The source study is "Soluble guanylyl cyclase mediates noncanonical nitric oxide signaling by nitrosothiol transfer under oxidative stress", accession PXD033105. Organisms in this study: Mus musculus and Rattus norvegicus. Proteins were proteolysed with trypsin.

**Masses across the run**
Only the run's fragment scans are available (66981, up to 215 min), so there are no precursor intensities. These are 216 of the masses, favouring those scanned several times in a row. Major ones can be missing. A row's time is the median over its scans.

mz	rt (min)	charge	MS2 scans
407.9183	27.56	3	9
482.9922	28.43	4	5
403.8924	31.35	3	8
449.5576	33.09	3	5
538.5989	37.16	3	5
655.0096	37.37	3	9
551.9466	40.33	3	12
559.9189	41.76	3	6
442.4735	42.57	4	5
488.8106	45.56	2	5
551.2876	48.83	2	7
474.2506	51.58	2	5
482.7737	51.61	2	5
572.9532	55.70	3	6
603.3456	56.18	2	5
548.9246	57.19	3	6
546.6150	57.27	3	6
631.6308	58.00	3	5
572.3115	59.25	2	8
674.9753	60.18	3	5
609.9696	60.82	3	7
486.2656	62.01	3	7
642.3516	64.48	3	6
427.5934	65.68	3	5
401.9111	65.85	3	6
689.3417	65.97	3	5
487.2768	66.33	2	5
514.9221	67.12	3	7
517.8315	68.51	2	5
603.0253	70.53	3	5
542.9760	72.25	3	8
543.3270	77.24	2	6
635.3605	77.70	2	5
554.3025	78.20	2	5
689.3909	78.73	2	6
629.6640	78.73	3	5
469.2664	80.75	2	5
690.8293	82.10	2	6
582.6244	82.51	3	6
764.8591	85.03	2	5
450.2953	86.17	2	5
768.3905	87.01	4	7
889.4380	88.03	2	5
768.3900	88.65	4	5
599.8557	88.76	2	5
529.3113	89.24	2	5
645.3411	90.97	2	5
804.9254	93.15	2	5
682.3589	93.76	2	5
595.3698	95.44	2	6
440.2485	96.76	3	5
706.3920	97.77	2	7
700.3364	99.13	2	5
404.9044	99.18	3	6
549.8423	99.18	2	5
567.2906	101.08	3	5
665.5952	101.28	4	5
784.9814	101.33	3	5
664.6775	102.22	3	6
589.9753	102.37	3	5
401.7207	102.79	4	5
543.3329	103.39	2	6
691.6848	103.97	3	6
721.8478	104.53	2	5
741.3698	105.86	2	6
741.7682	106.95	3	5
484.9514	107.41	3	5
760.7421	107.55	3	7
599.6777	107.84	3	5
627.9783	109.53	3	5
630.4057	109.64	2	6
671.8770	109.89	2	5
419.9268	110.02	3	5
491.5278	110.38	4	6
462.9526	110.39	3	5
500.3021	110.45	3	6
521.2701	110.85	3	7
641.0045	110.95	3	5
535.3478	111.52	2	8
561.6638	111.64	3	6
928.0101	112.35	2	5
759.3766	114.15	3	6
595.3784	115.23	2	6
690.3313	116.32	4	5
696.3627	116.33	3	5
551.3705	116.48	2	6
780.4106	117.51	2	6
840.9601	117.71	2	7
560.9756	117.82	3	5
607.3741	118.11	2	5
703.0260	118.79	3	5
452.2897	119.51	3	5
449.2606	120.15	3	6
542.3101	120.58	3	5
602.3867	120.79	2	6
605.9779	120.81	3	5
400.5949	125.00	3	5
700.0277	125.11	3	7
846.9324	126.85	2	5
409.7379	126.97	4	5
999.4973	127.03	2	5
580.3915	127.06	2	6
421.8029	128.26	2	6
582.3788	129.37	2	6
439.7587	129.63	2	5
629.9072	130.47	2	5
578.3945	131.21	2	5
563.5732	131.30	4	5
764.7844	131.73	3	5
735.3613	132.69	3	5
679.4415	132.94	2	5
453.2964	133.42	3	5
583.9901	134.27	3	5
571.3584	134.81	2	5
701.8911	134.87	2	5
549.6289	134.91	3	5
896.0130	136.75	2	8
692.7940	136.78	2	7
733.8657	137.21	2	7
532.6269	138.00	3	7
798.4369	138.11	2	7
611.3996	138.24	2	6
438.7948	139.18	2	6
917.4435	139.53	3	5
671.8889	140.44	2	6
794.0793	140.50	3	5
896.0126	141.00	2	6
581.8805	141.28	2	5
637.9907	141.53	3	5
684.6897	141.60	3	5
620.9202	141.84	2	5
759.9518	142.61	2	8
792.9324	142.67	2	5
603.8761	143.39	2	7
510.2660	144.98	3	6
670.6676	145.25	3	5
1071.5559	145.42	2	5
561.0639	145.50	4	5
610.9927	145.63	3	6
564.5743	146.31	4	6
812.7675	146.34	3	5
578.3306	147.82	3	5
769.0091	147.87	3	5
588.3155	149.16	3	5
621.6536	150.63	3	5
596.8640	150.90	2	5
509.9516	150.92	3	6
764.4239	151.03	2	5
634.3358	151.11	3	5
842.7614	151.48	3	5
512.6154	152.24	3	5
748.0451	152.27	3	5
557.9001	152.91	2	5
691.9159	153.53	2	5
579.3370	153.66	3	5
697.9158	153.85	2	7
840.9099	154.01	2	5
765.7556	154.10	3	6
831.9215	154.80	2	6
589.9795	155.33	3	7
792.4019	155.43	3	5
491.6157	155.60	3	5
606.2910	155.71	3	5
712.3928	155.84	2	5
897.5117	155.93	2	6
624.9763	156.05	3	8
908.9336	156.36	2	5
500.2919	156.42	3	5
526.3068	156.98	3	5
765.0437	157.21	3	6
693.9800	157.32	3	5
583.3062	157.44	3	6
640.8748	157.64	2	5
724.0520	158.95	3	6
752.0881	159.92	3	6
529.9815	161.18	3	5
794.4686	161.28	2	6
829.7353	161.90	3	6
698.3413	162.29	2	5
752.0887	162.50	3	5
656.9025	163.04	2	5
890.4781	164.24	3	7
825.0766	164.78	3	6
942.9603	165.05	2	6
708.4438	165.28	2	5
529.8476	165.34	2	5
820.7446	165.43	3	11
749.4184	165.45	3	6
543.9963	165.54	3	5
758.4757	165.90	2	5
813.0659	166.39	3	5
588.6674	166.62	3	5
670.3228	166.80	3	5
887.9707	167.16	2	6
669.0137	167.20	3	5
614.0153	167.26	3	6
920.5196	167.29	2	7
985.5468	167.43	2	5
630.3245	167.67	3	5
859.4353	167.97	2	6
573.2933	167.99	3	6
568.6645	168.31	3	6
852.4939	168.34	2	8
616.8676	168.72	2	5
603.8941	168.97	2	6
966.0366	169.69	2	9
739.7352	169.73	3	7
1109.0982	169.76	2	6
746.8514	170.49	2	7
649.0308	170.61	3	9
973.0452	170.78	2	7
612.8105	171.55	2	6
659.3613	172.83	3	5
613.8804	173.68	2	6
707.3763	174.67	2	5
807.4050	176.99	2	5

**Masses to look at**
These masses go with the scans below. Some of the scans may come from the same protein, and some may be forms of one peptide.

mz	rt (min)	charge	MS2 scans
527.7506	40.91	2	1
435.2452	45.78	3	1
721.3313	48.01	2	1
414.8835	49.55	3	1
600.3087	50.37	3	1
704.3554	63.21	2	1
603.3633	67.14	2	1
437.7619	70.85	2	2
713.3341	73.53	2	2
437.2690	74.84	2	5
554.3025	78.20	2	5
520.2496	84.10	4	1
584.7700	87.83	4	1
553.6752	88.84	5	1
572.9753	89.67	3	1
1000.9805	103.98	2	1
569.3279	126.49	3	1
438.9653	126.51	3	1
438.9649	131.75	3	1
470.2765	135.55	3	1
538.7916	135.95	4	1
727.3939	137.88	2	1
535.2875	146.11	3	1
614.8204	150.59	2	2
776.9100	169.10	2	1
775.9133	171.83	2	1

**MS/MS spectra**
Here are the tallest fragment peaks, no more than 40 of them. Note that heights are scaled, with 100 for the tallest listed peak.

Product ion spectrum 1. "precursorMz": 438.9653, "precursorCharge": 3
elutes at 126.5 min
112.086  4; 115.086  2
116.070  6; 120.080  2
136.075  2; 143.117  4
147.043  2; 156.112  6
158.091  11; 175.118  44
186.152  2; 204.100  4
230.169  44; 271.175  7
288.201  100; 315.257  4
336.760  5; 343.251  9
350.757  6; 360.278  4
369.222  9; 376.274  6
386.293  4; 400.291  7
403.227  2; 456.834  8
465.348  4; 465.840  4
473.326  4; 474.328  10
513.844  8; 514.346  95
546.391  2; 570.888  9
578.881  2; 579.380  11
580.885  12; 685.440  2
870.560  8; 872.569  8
Annotated peaks: 112.086 R-NH3 immonium | 158.091 y1-NH3 | 175.118 y1 | 230.169 intact tag | 271.175 y2-NH3 | 288.201 y2 | 315.257 a1 | 343.251 b1 | 350.757 b2²⁺ | 400.291 b3²⁺ | 403.227 y3 | 456.834 b4²⁺ | 514.346 b5²⁺ | 570.888 b6²⁺ | 685.440 int. K(+229.16)VLD
Peptide: (+229.16)-LK(+229.16)VLDLR
Match probability: 98%
From: Troponin I, slow skeletal muscle (Tnni1, P13413, Rattus norvegicus) (or a close relative)

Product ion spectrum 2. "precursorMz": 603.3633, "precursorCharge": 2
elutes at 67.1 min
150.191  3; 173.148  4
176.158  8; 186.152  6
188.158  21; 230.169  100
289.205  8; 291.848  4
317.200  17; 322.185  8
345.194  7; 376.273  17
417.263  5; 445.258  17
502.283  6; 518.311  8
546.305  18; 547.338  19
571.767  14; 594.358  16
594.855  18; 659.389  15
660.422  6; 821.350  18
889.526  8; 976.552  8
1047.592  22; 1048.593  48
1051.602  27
Annotated peaks: 230.169 intact tag | 289.205 a1 | 317.200 b1 | 376.273 y1 | 417.263 a2 | 445.258 b2 | 518.311 a3 | 546.305 b3 | 547.338 y3 | 594.358 p-H2O²⁺ | 594.855 p-NH3²⁺ | 659.389 b4 | 660.422 y4 | 889.526 y6
Peptide: (+229.16)-SQTLGNK(+229.16)
Match probability: 99%
From: G kinase-anchoring protein 1 (Gkap1, Q5XIG5, Rattus norvegicus)

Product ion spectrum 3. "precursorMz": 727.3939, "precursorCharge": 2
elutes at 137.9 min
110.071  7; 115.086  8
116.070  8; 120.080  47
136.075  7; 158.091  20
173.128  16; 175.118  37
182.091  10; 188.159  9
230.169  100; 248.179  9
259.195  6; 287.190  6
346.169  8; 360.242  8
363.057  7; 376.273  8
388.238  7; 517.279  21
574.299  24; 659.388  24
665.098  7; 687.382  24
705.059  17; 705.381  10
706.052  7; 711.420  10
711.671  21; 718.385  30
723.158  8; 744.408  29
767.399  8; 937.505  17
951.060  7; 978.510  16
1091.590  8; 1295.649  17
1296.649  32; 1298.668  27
Annotated peaks: 120.080 F immonium | 158.091 y1-NH3 | 175.118 y1 | 230.169 intact tag | 259.195 a1 | 287.190 b1 | 346.169 y3-NH3 | 360.242 a2 | 388.238 b2 | 517.279 b3 | 574.299 b4 | 659.388 a5 | 687.382 b5 | 718.385 p-H2O²⁺ | 744.408 b6 | 767.399 y7 | 937.505 y9 | 978.510 b8 | 1091.590 b9
Peptide: (+229.16)-GTEGLGFSITSR
Match probability: 99%
From: Partitioning defective 3 homolog (Pard3, Q9Z340, Rattus norvegicus)

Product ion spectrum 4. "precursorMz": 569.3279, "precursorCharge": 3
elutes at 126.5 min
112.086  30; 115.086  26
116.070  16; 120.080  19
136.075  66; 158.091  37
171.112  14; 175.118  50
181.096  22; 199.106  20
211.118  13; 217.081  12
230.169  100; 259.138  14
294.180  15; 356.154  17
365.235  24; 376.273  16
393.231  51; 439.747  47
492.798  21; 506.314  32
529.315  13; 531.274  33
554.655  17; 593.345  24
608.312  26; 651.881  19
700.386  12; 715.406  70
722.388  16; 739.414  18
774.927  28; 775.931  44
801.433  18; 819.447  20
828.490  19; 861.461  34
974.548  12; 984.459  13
Annotated peaks: 112.086 R-NH3 immonium | 136.075 Y immonium | 158.091 y1-NH3 | 171.112 int. PT-CO | 175.118 y1 | 181.096 int. PT-H2O | 199.106 int. PT | 217.081 int. SE | 230.169 intact tag | 259.138 y2-NH3 | 365.235 a1 | 393.231 b1 | 439.747 b5²⁺ | 492.798 y8²⁺ | 506.314 b2 | 593.345 b3 | 651.881 b9²⁺ | 715.406 y6 | 722.388 b4 | 828.490 y7 | 861.461 b5-NH3 | 974.548 b6-NH3
Peptide: (+229.16)-YLSERIPTLQTR
Match probability: 99%
From: Troponin I, slow skeletal muscle (Tnni1, P13413, Rattus norvegicus)

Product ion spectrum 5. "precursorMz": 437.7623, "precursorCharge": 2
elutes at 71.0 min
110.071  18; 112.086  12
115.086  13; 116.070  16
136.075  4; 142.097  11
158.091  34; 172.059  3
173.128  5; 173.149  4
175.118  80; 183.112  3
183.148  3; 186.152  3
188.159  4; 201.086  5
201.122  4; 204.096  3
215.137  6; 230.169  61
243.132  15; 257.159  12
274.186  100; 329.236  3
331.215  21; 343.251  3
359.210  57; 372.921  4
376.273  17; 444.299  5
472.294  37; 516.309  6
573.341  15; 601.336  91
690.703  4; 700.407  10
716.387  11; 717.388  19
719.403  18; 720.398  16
Annotated peaks: no assignments
Peptide: no peptide assigned

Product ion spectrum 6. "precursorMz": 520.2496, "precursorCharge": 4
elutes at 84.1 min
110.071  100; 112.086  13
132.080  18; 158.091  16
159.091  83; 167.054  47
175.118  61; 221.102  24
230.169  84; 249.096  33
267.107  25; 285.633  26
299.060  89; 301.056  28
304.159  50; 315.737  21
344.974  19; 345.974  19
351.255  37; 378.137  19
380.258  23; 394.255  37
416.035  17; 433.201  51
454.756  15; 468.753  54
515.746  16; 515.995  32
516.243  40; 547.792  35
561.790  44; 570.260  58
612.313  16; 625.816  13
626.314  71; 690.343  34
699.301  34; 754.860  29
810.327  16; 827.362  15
Annotated peaks: 110.071 H immonium | 112.086 R-NH3 immonium | 158.091 y1-NH3 | 159.091 W immonium | 175.118 y1 | 230.169 intact tag | 249.096 int. EH-H2O | 267.107 int. EH | 285.633 y4²⁺ | 304.159 y2 | 394.255 b3²⁺ | 433.201 y3 | 468.753 b4²⁺ | 515.746 p-H2O⁴⁺ | 515.995 p-NH3⁴⁺ | 516.243 p-NH3⁴⁺ 13C | 561.790 b5²⁺ | 570.260 y4 | 626.314 b6²⁺ | 690.343 b7²⁺ | 699.301 y5 | 754.860 b8²⁺ | 810.327 y6-NH3 | 827.362 y6
Peptide: (+229.16)-AK(+229.16)EC(+45.99)WEQEHEER
Match probability: 99%
From: Troponin I, slow skeletal muscle (Tnni1, P13413, Rattus norvegicus)

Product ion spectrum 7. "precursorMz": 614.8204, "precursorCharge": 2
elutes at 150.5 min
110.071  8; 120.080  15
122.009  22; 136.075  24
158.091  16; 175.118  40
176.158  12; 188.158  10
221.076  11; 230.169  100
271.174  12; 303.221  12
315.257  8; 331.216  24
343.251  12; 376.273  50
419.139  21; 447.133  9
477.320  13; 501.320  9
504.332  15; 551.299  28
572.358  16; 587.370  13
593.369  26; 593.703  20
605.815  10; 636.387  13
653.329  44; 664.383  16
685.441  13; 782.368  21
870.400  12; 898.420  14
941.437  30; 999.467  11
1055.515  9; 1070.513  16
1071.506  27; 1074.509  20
Annotated peaks: 136.075 Y immonium | 158.091 y1-NH3 | 175.118 y1 | 230.169 intact tag | 271.174 y2-NH3 | 303.221 a1 | 331.216 b1 | 551.299 b3 | 605.815 p-H2O²⁺ | 636.387 a4 | 664.383 b4 | 870.400 b6 | 898.420 y8 | 941.437 b7
Peptide: (+229.16)-TYGIC(+45.99)GAIR
Match probability: 99%
From: Small ribosomal subunit protein eS21 (Rps21, P05765, Rattus norvegicus)

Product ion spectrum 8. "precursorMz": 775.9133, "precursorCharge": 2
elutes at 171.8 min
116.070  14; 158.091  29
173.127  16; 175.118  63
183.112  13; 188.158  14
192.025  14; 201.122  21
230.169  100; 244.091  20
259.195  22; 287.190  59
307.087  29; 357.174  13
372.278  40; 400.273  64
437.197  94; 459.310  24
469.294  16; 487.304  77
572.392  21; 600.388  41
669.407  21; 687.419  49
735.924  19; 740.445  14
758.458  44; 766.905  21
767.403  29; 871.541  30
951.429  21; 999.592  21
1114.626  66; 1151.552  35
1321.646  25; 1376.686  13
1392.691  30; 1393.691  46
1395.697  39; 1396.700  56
Annotated peaks: 158.091 y1-NH3 | 173.127 int. LS-CO | 175.118 y1 | 183.112 int. LS-H2O | 201.122 int. LS | 230.169 intact tag | 244.091 int. QD | 259.195 a1 | 287.190 b1 | 307.087 y2-NH3 | 357.174 int. LQD | 372.278 a2 | 400.273 b2 | 437.197 y3 | 459.310 a3 | 469.294 b3-H2O | 487.304 b3 | 572.392 a4 | 600.388 b4 | 669.407 b5-H2O | 687.419 b5 | 740.445 b6-H2O | 758.458 b6 | 766.905 p-H2O²⁺ | 767.403 p-NH3²⁺ | 871.541 b7 | 951.429 y8 | 999.592 b8 | 1114.626 b9 | 1151.552 y10
Peptide: (+229.16)-GLSLSALQDLC(+45.99)R
Match probability: 99%
From: Troponin I, slow skeletal muscle (Tnni1, P13413, Rattus norvegicus)

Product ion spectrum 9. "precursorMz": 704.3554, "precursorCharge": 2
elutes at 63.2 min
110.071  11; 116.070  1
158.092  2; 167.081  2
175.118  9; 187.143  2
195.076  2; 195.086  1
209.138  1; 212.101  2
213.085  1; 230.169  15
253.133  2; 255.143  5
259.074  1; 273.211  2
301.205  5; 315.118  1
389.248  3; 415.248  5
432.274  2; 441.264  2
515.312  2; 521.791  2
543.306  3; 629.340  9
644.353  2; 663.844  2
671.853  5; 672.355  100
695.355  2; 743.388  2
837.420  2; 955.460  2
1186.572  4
Annotated peaks: 158.092 y1-NH3 | 175.118 y1 | 230.169 intact tag | 273.211 a1 | 301.205 b1 | 389.248 y3 | 415.248 b2 | 515.312 a3 | 543.306 b3 | 672.355 p-CH4SO²⁺ | 695.355 p-H2O²⁺ | 743.388 b5 | 955.460 b7-CH4SO
Peptide: (+229.16)-ANQEAM(+15.99)ETLR
Match probability: 99%
From: Partitioning defective 3 homolog (Pard3, Q9Z340, Rattus norvegicus)

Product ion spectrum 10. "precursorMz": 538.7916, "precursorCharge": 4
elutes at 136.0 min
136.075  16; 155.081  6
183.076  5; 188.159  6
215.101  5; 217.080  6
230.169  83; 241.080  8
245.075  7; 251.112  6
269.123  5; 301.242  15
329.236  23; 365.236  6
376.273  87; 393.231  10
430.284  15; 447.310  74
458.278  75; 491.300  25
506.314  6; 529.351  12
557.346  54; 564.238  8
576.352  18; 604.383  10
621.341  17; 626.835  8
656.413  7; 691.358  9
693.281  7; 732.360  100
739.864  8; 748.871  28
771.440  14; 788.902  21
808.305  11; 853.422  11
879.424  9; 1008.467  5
Annotated peaks: 136.075 Y immonium | 215.101 int. VD | 217.080 int. DE-CO | 230.169 intact tag | 245.075 int. DE | 301.242 a1 | 329.236 b1 | 376.273 y1 | 430.284 a2 | 447.310 y2 | 458.278 b2 | 529.351 a3 | 557.346 b3 | 564.238 int. ERYD | 576.352 y3 | 626.835 y8²⁺ | 656.413 b4 | 691.358 y9²⁺ | 732.360 b10²⁺ | 739.864 y10-H2O²⁺ | 748.871 y10²⁺ | 771.440 b5 | 788.902 b11²⁺ | 853.422 b12²⁺
Peptide: (+229.16)-VEVVDEERYDIEAK(+229.16)
Match probability: 99%
From: Troponin I, slow skeletal muscle (Tnni1, P13413, Rattus norvegicus)

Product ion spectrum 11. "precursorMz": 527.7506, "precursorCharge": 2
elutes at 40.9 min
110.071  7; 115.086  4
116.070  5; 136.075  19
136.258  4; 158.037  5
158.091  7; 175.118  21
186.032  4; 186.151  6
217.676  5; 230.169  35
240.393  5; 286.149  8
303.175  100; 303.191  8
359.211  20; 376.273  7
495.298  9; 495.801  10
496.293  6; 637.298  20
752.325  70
Annotated peaks: 136.075 Y immonium | 158.091 y1-NH3 | 175.118 y1 | 230.169 intact tag | 286.149 y3-NH3 | 303.175 y3 | 359.211 b1 | 637.298 b3 | 752.325 b4
Peptide: (+229.16)-EDYDAGR
Match probability: 85%
From: Nuclear cap-binding protein subunit 2 (Ncbp2, B1WC40, Rattus norvegicus)

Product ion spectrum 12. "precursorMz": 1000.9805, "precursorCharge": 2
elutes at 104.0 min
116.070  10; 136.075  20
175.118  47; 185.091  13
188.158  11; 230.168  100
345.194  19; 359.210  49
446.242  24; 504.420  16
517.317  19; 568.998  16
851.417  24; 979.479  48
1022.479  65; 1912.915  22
Annotated peaks: 136.075 Y immonium | 175.118 y1 | 185.091 int. PS | 230.168 intact tag | 359.210 b1 | 446.242 b2 | 517.317 a3 | 851.417 y7 | 979.479 y8 | 1022.479 b8
Peptide: (+229.16)-ESVSTSSDQPSYSLER
Match probability: 90%
From: Partitioning defective 3 homolog (Pard3, Q9Z340, Rattus norvegicus)

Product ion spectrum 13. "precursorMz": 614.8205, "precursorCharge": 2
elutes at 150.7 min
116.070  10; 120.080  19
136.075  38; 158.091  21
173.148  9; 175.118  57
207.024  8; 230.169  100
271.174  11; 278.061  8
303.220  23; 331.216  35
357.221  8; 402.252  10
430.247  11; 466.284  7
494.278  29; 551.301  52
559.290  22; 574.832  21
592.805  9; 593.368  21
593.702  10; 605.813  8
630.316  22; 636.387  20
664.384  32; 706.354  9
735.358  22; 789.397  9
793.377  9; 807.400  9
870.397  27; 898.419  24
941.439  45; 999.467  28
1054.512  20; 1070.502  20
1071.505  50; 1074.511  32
Same precursor as scan 7 and at about the same time. The peaks in common include scan 7's b1, b3, b4, b6, b7, y1 and y8.
Annotated peaks: 136.075 Y immonium | 158.091 y1-NH3 | 175.118 y1 | 207.024 int. C(+45.99)G | 230.169 intact tag | 271.174 y2-NH3 | 278.061 int. C(+45.99)GA | 303.220 a1 | 331.216 b1 | 466.284 a2 | 494.278 b2 | 551.301 b3 | 605.813 p-H2O²⁺ | 636.387 a4 | 664.384 b4 | 735.358 y7 | 870.397 b6 | 898.419 y8 | 941.439 b7 | 1054.512 b8
Peptide: (+229.16)-TYGIC(+45.99)GAIR
Match probability: 99%
From: Small ribosomal subunit protein eS21 (Rps21, P05765, Rattus norvegicus)

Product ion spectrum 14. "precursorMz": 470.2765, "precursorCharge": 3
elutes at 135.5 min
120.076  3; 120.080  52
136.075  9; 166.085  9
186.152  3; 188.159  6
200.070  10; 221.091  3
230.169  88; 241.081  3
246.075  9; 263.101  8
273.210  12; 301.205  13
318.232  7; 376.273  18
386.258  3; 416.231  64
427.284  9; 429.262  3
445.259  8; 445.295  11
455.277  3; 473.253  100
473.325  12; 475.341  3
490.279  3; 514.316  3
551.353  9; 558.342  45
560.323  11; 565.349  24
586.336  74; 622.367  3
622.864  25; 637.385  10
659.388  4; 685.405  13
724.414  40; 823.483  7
Annotated peaks: 120.080 F immonium | 166.085 y1 | 230.169 intact tag | 263.101 y2-NH3 | 273.210 a1 | 301.205 b1 | 416.231 b2 | 427.284 int. SK(+229.16)-H2O | 445.259 a3 | 445.295 int. SK(+229.16) | 473.253 b3 | 558.342 a4 | 565.349 b7²⁺ | 586.336 b4 | 622.367 b8²⁺ | 637.385 y3 | 685.405 b5 | 724.414 y4 | 823.483 y5
Peptide: (+229.16)-ADGIVSK(+229.16)NF
Match probability: 99%
From: Small ribosomal subunit protein eS21 (Rps21, P05765, Rattus norvegicus)

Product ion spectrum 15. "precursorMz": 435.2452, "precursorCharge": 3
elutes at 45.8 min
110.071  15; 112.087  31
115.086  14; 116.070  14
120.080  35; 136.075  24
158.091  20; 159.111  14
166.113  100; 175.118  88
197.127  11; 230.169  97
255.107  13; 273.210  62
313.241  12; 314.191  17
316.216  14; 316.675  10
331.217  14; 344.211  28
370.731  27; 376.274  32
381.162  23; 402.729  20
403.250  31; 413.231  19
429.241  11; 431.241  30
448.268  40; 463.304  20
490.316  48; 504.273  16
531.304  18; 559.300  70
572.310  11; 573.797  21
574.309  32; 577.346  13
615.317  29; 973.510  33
Annotated peaks: 112.087 R-NH3 immonium | 158.091 y1-NH3 | 166.113 y2²⁺ | 175.118 y1 | 230.169 intact tag | 314.191 y2-NH3 | 316.216 a2 | 316.675 y5²⁺ | 331.217 y2 | 344.211 b2 | 403.250 a3 | 413.231 b3-H2O | 429.241 p-H2O³⁺ | 431.241 b3 | 531.304 a4 | 559.300 b4 | 615.317 y5-NH3 | 973.510 b8
Peptide: (+229.16)-GGSQLSVDRR
Match probability: 99%
From: Peroxidasin homolog (Pxdn, Q3UQ28, Mus musculus)

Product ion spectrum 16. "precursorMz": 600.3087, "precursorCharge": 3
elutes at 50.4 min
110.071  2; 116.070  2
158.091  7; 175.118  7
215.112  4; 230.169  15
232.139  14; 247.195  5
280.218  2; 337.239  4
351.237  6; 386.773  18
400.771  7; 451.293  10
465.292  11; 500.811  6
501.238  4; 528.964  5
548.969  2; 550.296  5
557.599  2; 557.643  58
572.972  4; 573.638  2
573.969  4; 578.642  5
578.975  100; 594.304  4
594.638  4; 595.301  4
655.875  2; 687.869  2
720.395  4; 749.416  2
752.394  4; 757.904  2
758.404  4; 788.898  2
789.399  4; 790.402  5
Annotated peaks: 158.091 y1-NH3 | 175.118 y1 | 215.112 y2-NH3 | 230.169 intact tag | 232.139 y2 | 351.237 b2²⁺ | 400.771 b3²⁺ | 465.292 b4²⁺ | 500.811 b5²⁺ | 501.238 y5-CH4SO | 578.975 p-CH4SO³⁺ | 594.304 p-H2O³⁺ | 594.638 p-NH3³⁺
Peptide: (+229.16)-K(+229.16)NVEAM(+15.99)SGM(+15.99)EGR
Match probability: 99%
From: Troponin I, slow skeletal muscle (Tnni1, P13413, Rattus norvegicus)

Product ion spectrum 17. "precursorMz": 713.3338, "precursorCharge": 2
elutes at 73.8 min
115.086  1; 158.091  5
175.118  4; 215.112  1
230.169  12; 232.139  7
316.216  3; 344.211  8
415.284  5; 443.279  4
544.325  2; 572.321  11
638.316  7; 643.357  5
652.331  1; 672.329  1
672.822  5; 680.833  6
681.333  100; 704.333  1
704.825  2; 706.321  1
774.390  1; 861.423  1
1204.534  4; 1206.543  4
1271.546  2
Annotated peaks: 158.091 y1-NH3 | 175.118 y1 | 215.112 y2-NH3 | 230.169 intact tag | 232.139 y2 | 316.216 a1 | 344.211 b1 | 415.284 a2 | 443.279 b2 | 544.325 a3 | 572.321 b3 | 643.357 b4 | 681.333 p-CH4SO²⁺ | 704.333 p-H2O²⁺ | 704.825 p-NH3²⁺ | 774.390 b5 | 861.423 b6
Peptide: (+229.16)-NVEAMSGM(+15.99)EGR
Match probability: 95%
From: Troponin I, slow skeletal muscle (Tnni1, P13413, Rattus norvegicus)

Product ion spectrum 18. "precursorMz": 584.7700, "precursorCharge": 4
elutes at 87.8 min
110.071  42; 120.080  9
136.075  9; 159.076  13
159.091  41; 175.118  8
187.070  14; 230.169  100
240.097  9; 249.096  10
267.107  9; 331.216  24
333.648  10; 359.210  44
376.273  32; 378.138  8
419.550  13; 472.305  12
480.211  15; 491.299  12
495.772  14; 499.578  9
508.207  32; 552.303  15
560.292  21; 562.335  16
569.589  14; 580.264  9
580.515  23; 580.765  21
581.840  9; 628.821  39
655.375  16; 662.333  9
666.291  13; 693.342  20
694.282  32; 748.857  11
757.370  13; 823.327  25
Annotated peaks: 110.071 H immonium | 159.091 W immonium | 230.169 intact tag | 249.096 int. EH-H2O | 267.107 int. EH | 331.216 a1 | 359.210 b1 | 376.273 y1 | 419.550 y8³⁺ | 480.211 a2 | 495.772 y6²⁺ | 508.207 b2 | 560.292 y7²⁺ | 580.264 p-H2O⁴⁺ | 580.515 p-NH3⁴⁺ | 580.765 p-NH3⁴⁺ 13C | 628.821 y8²⁺ | 666.291 a3 | 693.342 y9²⁺ | 694.282 b3 | 748.857 y10-NH3²⁺ | 757.370 y10²⁺ | 823.327 b4
Peptide: (+229.16)-EC(+45.99)WEQEHEEREAEK(+229.16)
Match probability: 99%
From: Troponin I, slow skeletal muscle (Tnni1, P13413, Rattus norvegicus)

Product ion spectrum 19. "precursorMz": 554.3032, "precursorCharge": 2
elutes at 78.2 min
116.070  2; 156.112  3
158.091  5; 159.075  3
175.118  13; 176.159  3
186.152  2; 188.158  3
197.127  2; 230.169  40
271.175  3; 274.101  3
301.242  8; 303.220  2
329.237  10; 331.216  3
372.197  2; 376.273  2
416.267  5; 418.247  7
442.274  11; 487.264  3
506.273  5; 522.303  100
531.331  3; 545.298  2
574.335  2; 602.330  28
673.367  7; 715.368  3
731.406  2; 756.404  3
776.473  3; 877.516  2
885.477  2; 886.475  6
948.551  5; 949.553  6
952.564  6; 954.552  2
Annotated peaks: 158.091 y1-NH3 | 175.118 y1 | 230.169 intact tag | 271.175 y2-NH3 | 274.101 int. SAD | 301.242 a1 | 329.237 b1 | 416.267 b2 | 442.274 y4-CH4SO | 506.273 y4 | 522.303 p-CH4SO²⁺ | 545.298 p-H2O²⁺ | 574.335 a4 | 602.330 b4 | 673.367 b5 | 715.368 y7-CH4SO | 756.404 b6-CH4SO
Peptide: (+229.16)-VSADAM(+15.99)LR
Match probability: 99%
From: Troponin I, slow skeletal muscle (Tnni1, P13413, Rattus norvegicus)

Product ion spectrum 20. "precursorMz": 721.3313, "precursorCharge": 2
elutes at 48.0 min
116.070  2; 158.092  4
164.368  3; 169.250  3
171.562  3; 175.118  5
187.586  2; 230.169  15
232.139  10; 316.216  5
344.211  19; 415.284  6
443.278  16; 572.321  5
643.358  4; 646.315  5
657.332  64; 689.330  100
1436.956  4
Compared with scan 17, this peptide measures about 16.00 Da heavier. Shared peaks include scan 17's b1, b2, b3, b4, y1 and y2.
Annotated peaks: 158.092 y1-NH3 | 175.118 y1 | 230.169 intact tag | 232.139 y2 | 316.216 a1 | 344.211 b1 | 415.284 a2 | 443.278 b2 | 572.321 b3 | 643.358 b4 | 689.330 p-CH4SO²⁺
Peptide: (+229.16)-NVEAM(+15.99)SGM(+15.99)EGR
Match probability: 99%
From: Troponin I, slow skeletal muscle (Tnni1, P13413, Rattus norvegicus)

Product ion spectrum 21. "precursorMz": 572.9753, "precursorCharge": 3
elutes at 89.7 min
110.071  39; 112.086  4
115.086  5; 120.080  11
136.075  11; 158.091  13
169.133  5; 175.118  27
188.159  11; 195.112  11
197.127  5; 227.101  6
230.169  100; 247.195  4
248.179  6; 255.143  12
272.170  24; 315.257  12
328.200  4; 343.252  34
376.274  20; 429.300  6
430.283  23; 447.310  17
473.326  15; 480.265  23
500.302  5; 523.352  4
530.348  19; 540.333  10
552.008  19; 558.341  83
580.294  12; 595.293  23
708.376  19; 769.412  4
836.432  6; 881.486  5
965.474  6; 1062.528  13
Annotated peaks: 110.071 H immonium | 112.086 R-NH3 immonium | 158.091 y1-NH3 | 175.118 y1 | 195.112 int. PP | 227.101 int. PE | 230.169 intact tag | 255.143 y2-NH3 | 272.170 y2 | 315.257 a1 | 343.252 b1 | 430.283 b2 | 480.265 y4 | 530.348 a3 | 540.333 b3-H2O | 558.341 b3 | 580.294 y10²⁺ | 595.293 y5 | 708.376 y6 | 836.432 y7 | 881.486 b6 | 965.474 y8 | 1062.528 y9
Peptide: (+229.16)-LSQPPEQLDAHPR
Match probability: 99%
From: Partitioning defective 3 homolog (Pard3, Q9Z340, Rattus norvegicus)

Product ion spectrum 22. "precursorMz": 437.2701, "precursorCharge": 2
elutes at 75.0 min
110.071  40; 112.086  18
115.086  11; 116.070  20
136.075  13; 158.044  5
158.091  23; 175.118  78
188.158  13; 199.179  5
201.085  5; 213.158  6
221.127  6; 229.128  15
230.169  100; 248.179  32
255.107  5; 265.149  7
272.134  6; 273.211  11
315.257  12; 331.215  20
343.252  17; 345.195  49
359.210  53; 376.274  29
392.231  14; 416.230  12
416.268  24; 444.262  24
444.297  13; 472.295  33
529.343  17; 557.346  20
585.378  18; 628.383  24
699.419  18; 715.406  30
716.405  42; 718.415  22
Annotated peaks: no assignments
Peptide: no confident match

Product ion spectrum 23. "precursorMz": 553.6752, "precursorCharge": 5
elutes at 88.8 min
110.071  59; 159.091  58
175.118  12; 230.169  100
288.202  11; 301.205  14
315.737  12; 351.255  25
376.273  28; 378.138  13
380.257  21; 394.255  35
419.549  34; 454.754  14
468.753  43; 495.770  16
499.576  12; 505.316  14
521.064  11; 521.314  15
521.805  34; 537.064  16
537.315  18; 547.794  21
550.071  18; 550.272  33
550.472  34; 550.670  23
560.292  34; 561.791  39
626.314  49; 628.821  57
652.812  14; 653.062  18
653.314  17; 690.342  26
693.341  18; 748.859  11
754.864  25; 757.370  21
Against scan 18, this peptide measures about 428.29 Da heavier. Shared peaks include scan 18's y1, y6²⁺, y7²⁺, y8²⁺, y8³⁺, y9²⁺ and y10²⁺.
Annotated peaks: 110.071 H immonium | 159.091 W immonium | 230.169 intact tag | 301.205 b1 | 376.273 y1 | 394.255 b3²⁺ | 419.549 y8³⁺ | 468.753 b4²⁺ | 495.770 y6²⁺ | 505.316 y2 | 550.071 p-H2O⁵⁺ | 550.272 p-NH3⁵⁺ | 550.472 p-NH3⁵⁺ 13C | 550.670 p-NH3⁵⁺ 13C2 | 560.292 y7²⁺ | 561.791 b5²⁺ | 626.314 b6²⁺ | 628.821 y8²⁺ | 690.342 b7²⁺ | 693.341 y9²⁺ | 748.859 y10-NH3²⁺ | 754.864 b8²⁺ | 757.370 y10²⁺
Peptide: (+229.16)-AK(+229.16)EC(+45.99)WEQEHEEREAEK(+229.16)
Match probability: 99%
From: Troponin I, slow skeletal muscle (Tnni1, P13413, Rattus norvegicus)

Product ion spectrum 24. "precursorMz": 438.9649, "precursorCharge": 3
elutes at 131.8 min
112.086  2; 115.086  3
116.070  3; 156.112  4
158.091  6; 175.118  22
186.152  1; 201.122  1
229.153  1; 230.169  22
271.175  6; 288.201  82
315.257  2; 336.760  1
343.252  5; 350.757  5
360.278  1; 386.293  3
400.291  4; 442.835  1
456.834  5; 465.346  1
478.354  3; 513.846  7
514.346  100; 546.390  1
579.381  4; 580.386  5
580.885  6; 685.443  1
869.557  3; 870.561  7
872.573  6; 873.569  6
Same precursor as scan 1, but 5 min later. The peaks in common include scan 1's b1, b2²⁺, b3²⁺, b4²⁺, b5²⁺, y1 and y2.
Annotated peaks: 112.086 R-NH3 immonium | 158.091 y1-NH3 | 175.118 y1 | 230.169 intact tag | 271.175 y2-NH3 | 288.201 y2 | 315.257 a1 | 343.252 b1 | 350.757 b2²⁺ | 400.291 b3²⁺ | 456.834 b4²⁺ | 514.346 b5²⁺ | 685.443 int. K(+229.16)VLD
Peptide: (+229.16)-LK(+229.16)VLDLR
Match probability: 98%
From: Troponin I, slow skeletal muscle (Tnni1, P13413, Rattus norvegicus) (or a close relative)

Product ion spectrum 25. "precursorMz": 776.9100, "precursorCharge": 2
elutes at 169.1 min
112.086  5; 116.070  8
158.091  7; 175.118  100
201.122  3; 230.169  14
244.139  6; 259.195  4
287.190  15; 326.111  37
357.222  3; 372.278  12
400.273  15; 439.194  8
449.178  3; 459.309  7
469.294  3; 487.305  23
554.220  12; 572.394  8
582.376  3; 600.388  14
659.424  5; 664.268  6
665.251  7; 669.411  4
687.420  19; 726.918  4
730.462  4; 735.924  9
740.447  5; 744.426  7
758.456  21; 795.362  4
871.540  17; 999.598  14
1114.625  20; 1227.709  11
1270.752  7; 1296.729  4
Against scan 8, the neutral mass is about 1.99 Da heavier. The peaks in common include scan 8's b3, b4, b5, b6, b7, b8, b9 and y1. Shifted by that mass: scan 8's y3 to 439.194.
Annotated peaks: 112.086 R-NH3 immonium | 158.091 y1-NH3 | 175.118 y1 | 201.122 int. LS | 230.169 intact tag | 259.195 a1 | 287.190 b1 | 326.111 y2 | 372.278 a2 | 400.273 b2 | 439.194 y3 | 459.309 a3 | 469.294 b3-H2O | 487.305 b3 | 554.220 y4 | 572.394 a4 | 582.376 b4-H2O | 600.388 b4 | 659.424 a5 | 664.268 y5-H2O | 665.251 y5-NH3 | 669.411 b5-H2O | 687.420 b5 | 730.462 a6 | 740.447 b6-H2O | 758.456 b6 | 795.362 y6 | 871.540 b7 | 999.598 b8 | 1114.625 b9 | 1227.709 b10
Peptide: (+229.16)-GLSLSALQDLC(+47.98)R
Match probability: 90%
From: Troponin I, slow skeletal muscle (Tnni1, P13413, Rattus norvegicus)

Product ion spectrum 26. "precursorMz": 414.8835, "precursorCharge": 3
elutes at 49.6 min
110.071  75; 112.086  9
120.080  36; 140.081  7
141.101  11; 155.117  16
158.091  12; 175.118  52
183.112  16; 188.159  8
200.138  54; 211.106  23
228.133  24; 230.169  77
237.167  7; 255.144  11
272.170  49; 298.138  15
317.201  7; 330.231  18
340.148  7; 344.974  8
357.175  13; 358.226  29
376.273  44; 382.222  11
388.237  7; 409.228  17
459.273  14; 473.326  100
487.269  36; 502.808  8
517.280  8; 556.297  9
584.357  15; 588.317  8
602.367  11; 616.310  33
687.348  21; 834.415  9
Annotated peaks: 110.071 H immonium | 112.086 R-NH3 immonium | 120.080 F immonium | 158.091 y1-NH3 | 175.118 y1 | 230.169 intact tag | 255.144 y2-NH3 | 272.170 y2 | 330.231 a1 | 358.226 b1 | 409.228 y3 | 459.273 a2 | 487.269 b2 | 556.297 y4 | 588.317 a3 | 616.310 b3 | 687.348 b4 | 834.415 b5
Peptide: (+229.16)-QEEAFHPR
Match probability: 99%
From: Partitioning defective 3 homolog (Pard3, Q9Z340, Rattus norvegicus)

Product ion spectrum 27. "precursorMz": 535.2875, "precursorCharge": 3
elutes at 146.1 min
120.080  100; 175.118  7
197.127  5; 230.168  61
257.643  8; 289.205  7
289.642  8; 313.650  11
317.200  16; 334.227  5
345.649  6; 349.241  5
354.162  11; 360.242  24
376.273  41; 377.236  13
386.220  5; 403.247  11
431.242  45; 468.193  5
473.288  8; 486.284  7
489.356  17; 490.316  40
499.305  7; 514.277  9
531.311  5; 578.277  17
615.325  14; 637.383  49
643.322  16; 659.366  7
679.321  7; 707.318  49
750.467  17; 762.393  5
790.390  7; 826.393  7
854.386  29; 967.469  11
Annotated peaks: 120.080 F immonium | 230.168 intact tag | 289.205 a1 | 317.200 b1 | 376.273 y1 | 403.247 a2 | 431.242 b2 | 473.288 y2-NH3 | 490.316 y2 | 514.277 b3-CH4SO | 578.277 b3 | 637.383 y3 | 643.322 b4-CH4SO | 679.321 a4 | 707.318 b4 | 750.467 y4 | 790.390 b5-CH4SO | 826.393 a5 | 854.386 b5 | 967.469 b6
Peptide: (+229.16)-SNM(+15.99)EFLFNK(+229.16)
Match probability: 99%
From: Dolichyl-diphosphooligosaccharide--protein glycosyltransferase subunit MAGT1 (Magt1, O35777, Rattus norvegicus)

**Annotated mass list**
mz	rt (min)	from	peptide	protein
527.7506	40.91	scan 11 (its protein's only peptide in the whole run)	(+229.16)-EDYDAGR	Ncbp2 (rests on one peptide)
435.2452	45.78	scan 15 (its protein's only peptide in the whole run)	(+229.16)-GGSQLSVDRR	Pxdn (rests on one peptide)
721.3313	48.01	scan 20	(+229.16)-NVEAM(+15.99)SGM(+15.99)EGR	Tnni1
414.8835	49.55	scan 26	(+229.16)-QEEAFHPR	Pard3
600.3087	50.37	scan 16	(+229.16)-K(+229.16)NVEAM(+15.99)SGM(+15.99)EGR	Tnni1
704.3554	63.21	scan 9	(+229.16)-ANQEAM(+15.99)ETLR	Pard3
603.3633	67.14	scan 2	(+229.16)-SQTLGNK(+229.16)	Gkap1
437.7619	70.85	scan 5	unknown	-
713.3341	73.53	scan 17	(+229.16)-NVEAMSGM(+15.99)EGR	Tnni1
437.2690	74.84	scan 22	unknown	-
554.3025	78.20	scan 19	(+229.16)-VSADAM(+15.99)LR	Tnni1
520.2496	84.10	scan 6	(+229.16)-AK(+229.16)EC(+45.99)WEQEHEER	Tnni1
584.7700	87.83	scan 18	(+229.16)-EC(+45.99)WEQEHEEREAEK(+229.16)	Tnni1
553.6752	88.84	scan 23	(+229.16)-AK(+229.16)EC(+45.99)WEQEHEEREAEK(+229.16)	Tnni1
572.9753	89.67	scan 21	(+229.16)-LSQPPEQLDAHPR	Pard3
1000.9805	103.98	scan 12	(+229.16)-ESVSTSSDQPSYSLER	Pard3
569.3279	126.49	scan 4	(+229.16)-YLSERIPTLQTR	Tnni1
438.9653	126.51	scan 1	(+229.16)-LK(+229.16)VLDLR	Tnni1 (or a close relative)
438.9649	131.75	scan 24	(+229.16)-LK(+229.16)VLDLR	Tnni1 (or a close relative)
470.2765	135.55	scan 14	(+229.16)-ADGIVSK(+229.16)NF	Rps21
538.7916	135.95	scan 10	(+229.16)-VEVVDEERYDIEAK(+229.16)	Tnni1
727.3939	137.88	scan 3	(+229.16)-GTEGLGFSITSR	Pard3
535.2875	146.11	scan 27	(+229.16)-SNM(+15.99)EFLFNK(+229.16)	Magt1
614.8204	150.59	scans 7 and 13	(+229.16)-TYGIC(+45.99)GAIR	Rps21
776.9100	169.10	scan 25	(+229.16)-GLSLSALQDLC(+47.98)R	Tnni1
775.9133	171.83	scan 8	(+229.16)-GLSLSALQDLC(+45.99)R	Tnni1

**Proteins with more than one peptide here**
- Scans 1, 4, 6, 8, 10, 16, 17, 18, 19, 20, 23, 24 and 25: 10 peptides of Troponin I, slow skeletal muscle (Tnni1, P13413, Rattus norvegicus). These scans cover residues 26-41, 44-67, 73-86, 99-105, 118-125 and 163-174 of its 187 residues. 1 of the peptides could also come from a close relative.
- Scans 3, 9, 12, 21 and 26: 5 peptides of Partitioning defective 3 homolog (Pard3, Q9Z340, Rattus norvegicus). These scans cover residues 408-420, 467-478, 547-554, 654-663 and 961-976 of its 1337 residues.
- Scans 7, 13 and 14: 2 peptides of Small ribosomal subunit protein eS21 (Rps21, P05765, Rattus norvegicus). These scans cover residues 52-60 and 75-83 of its 83 residues.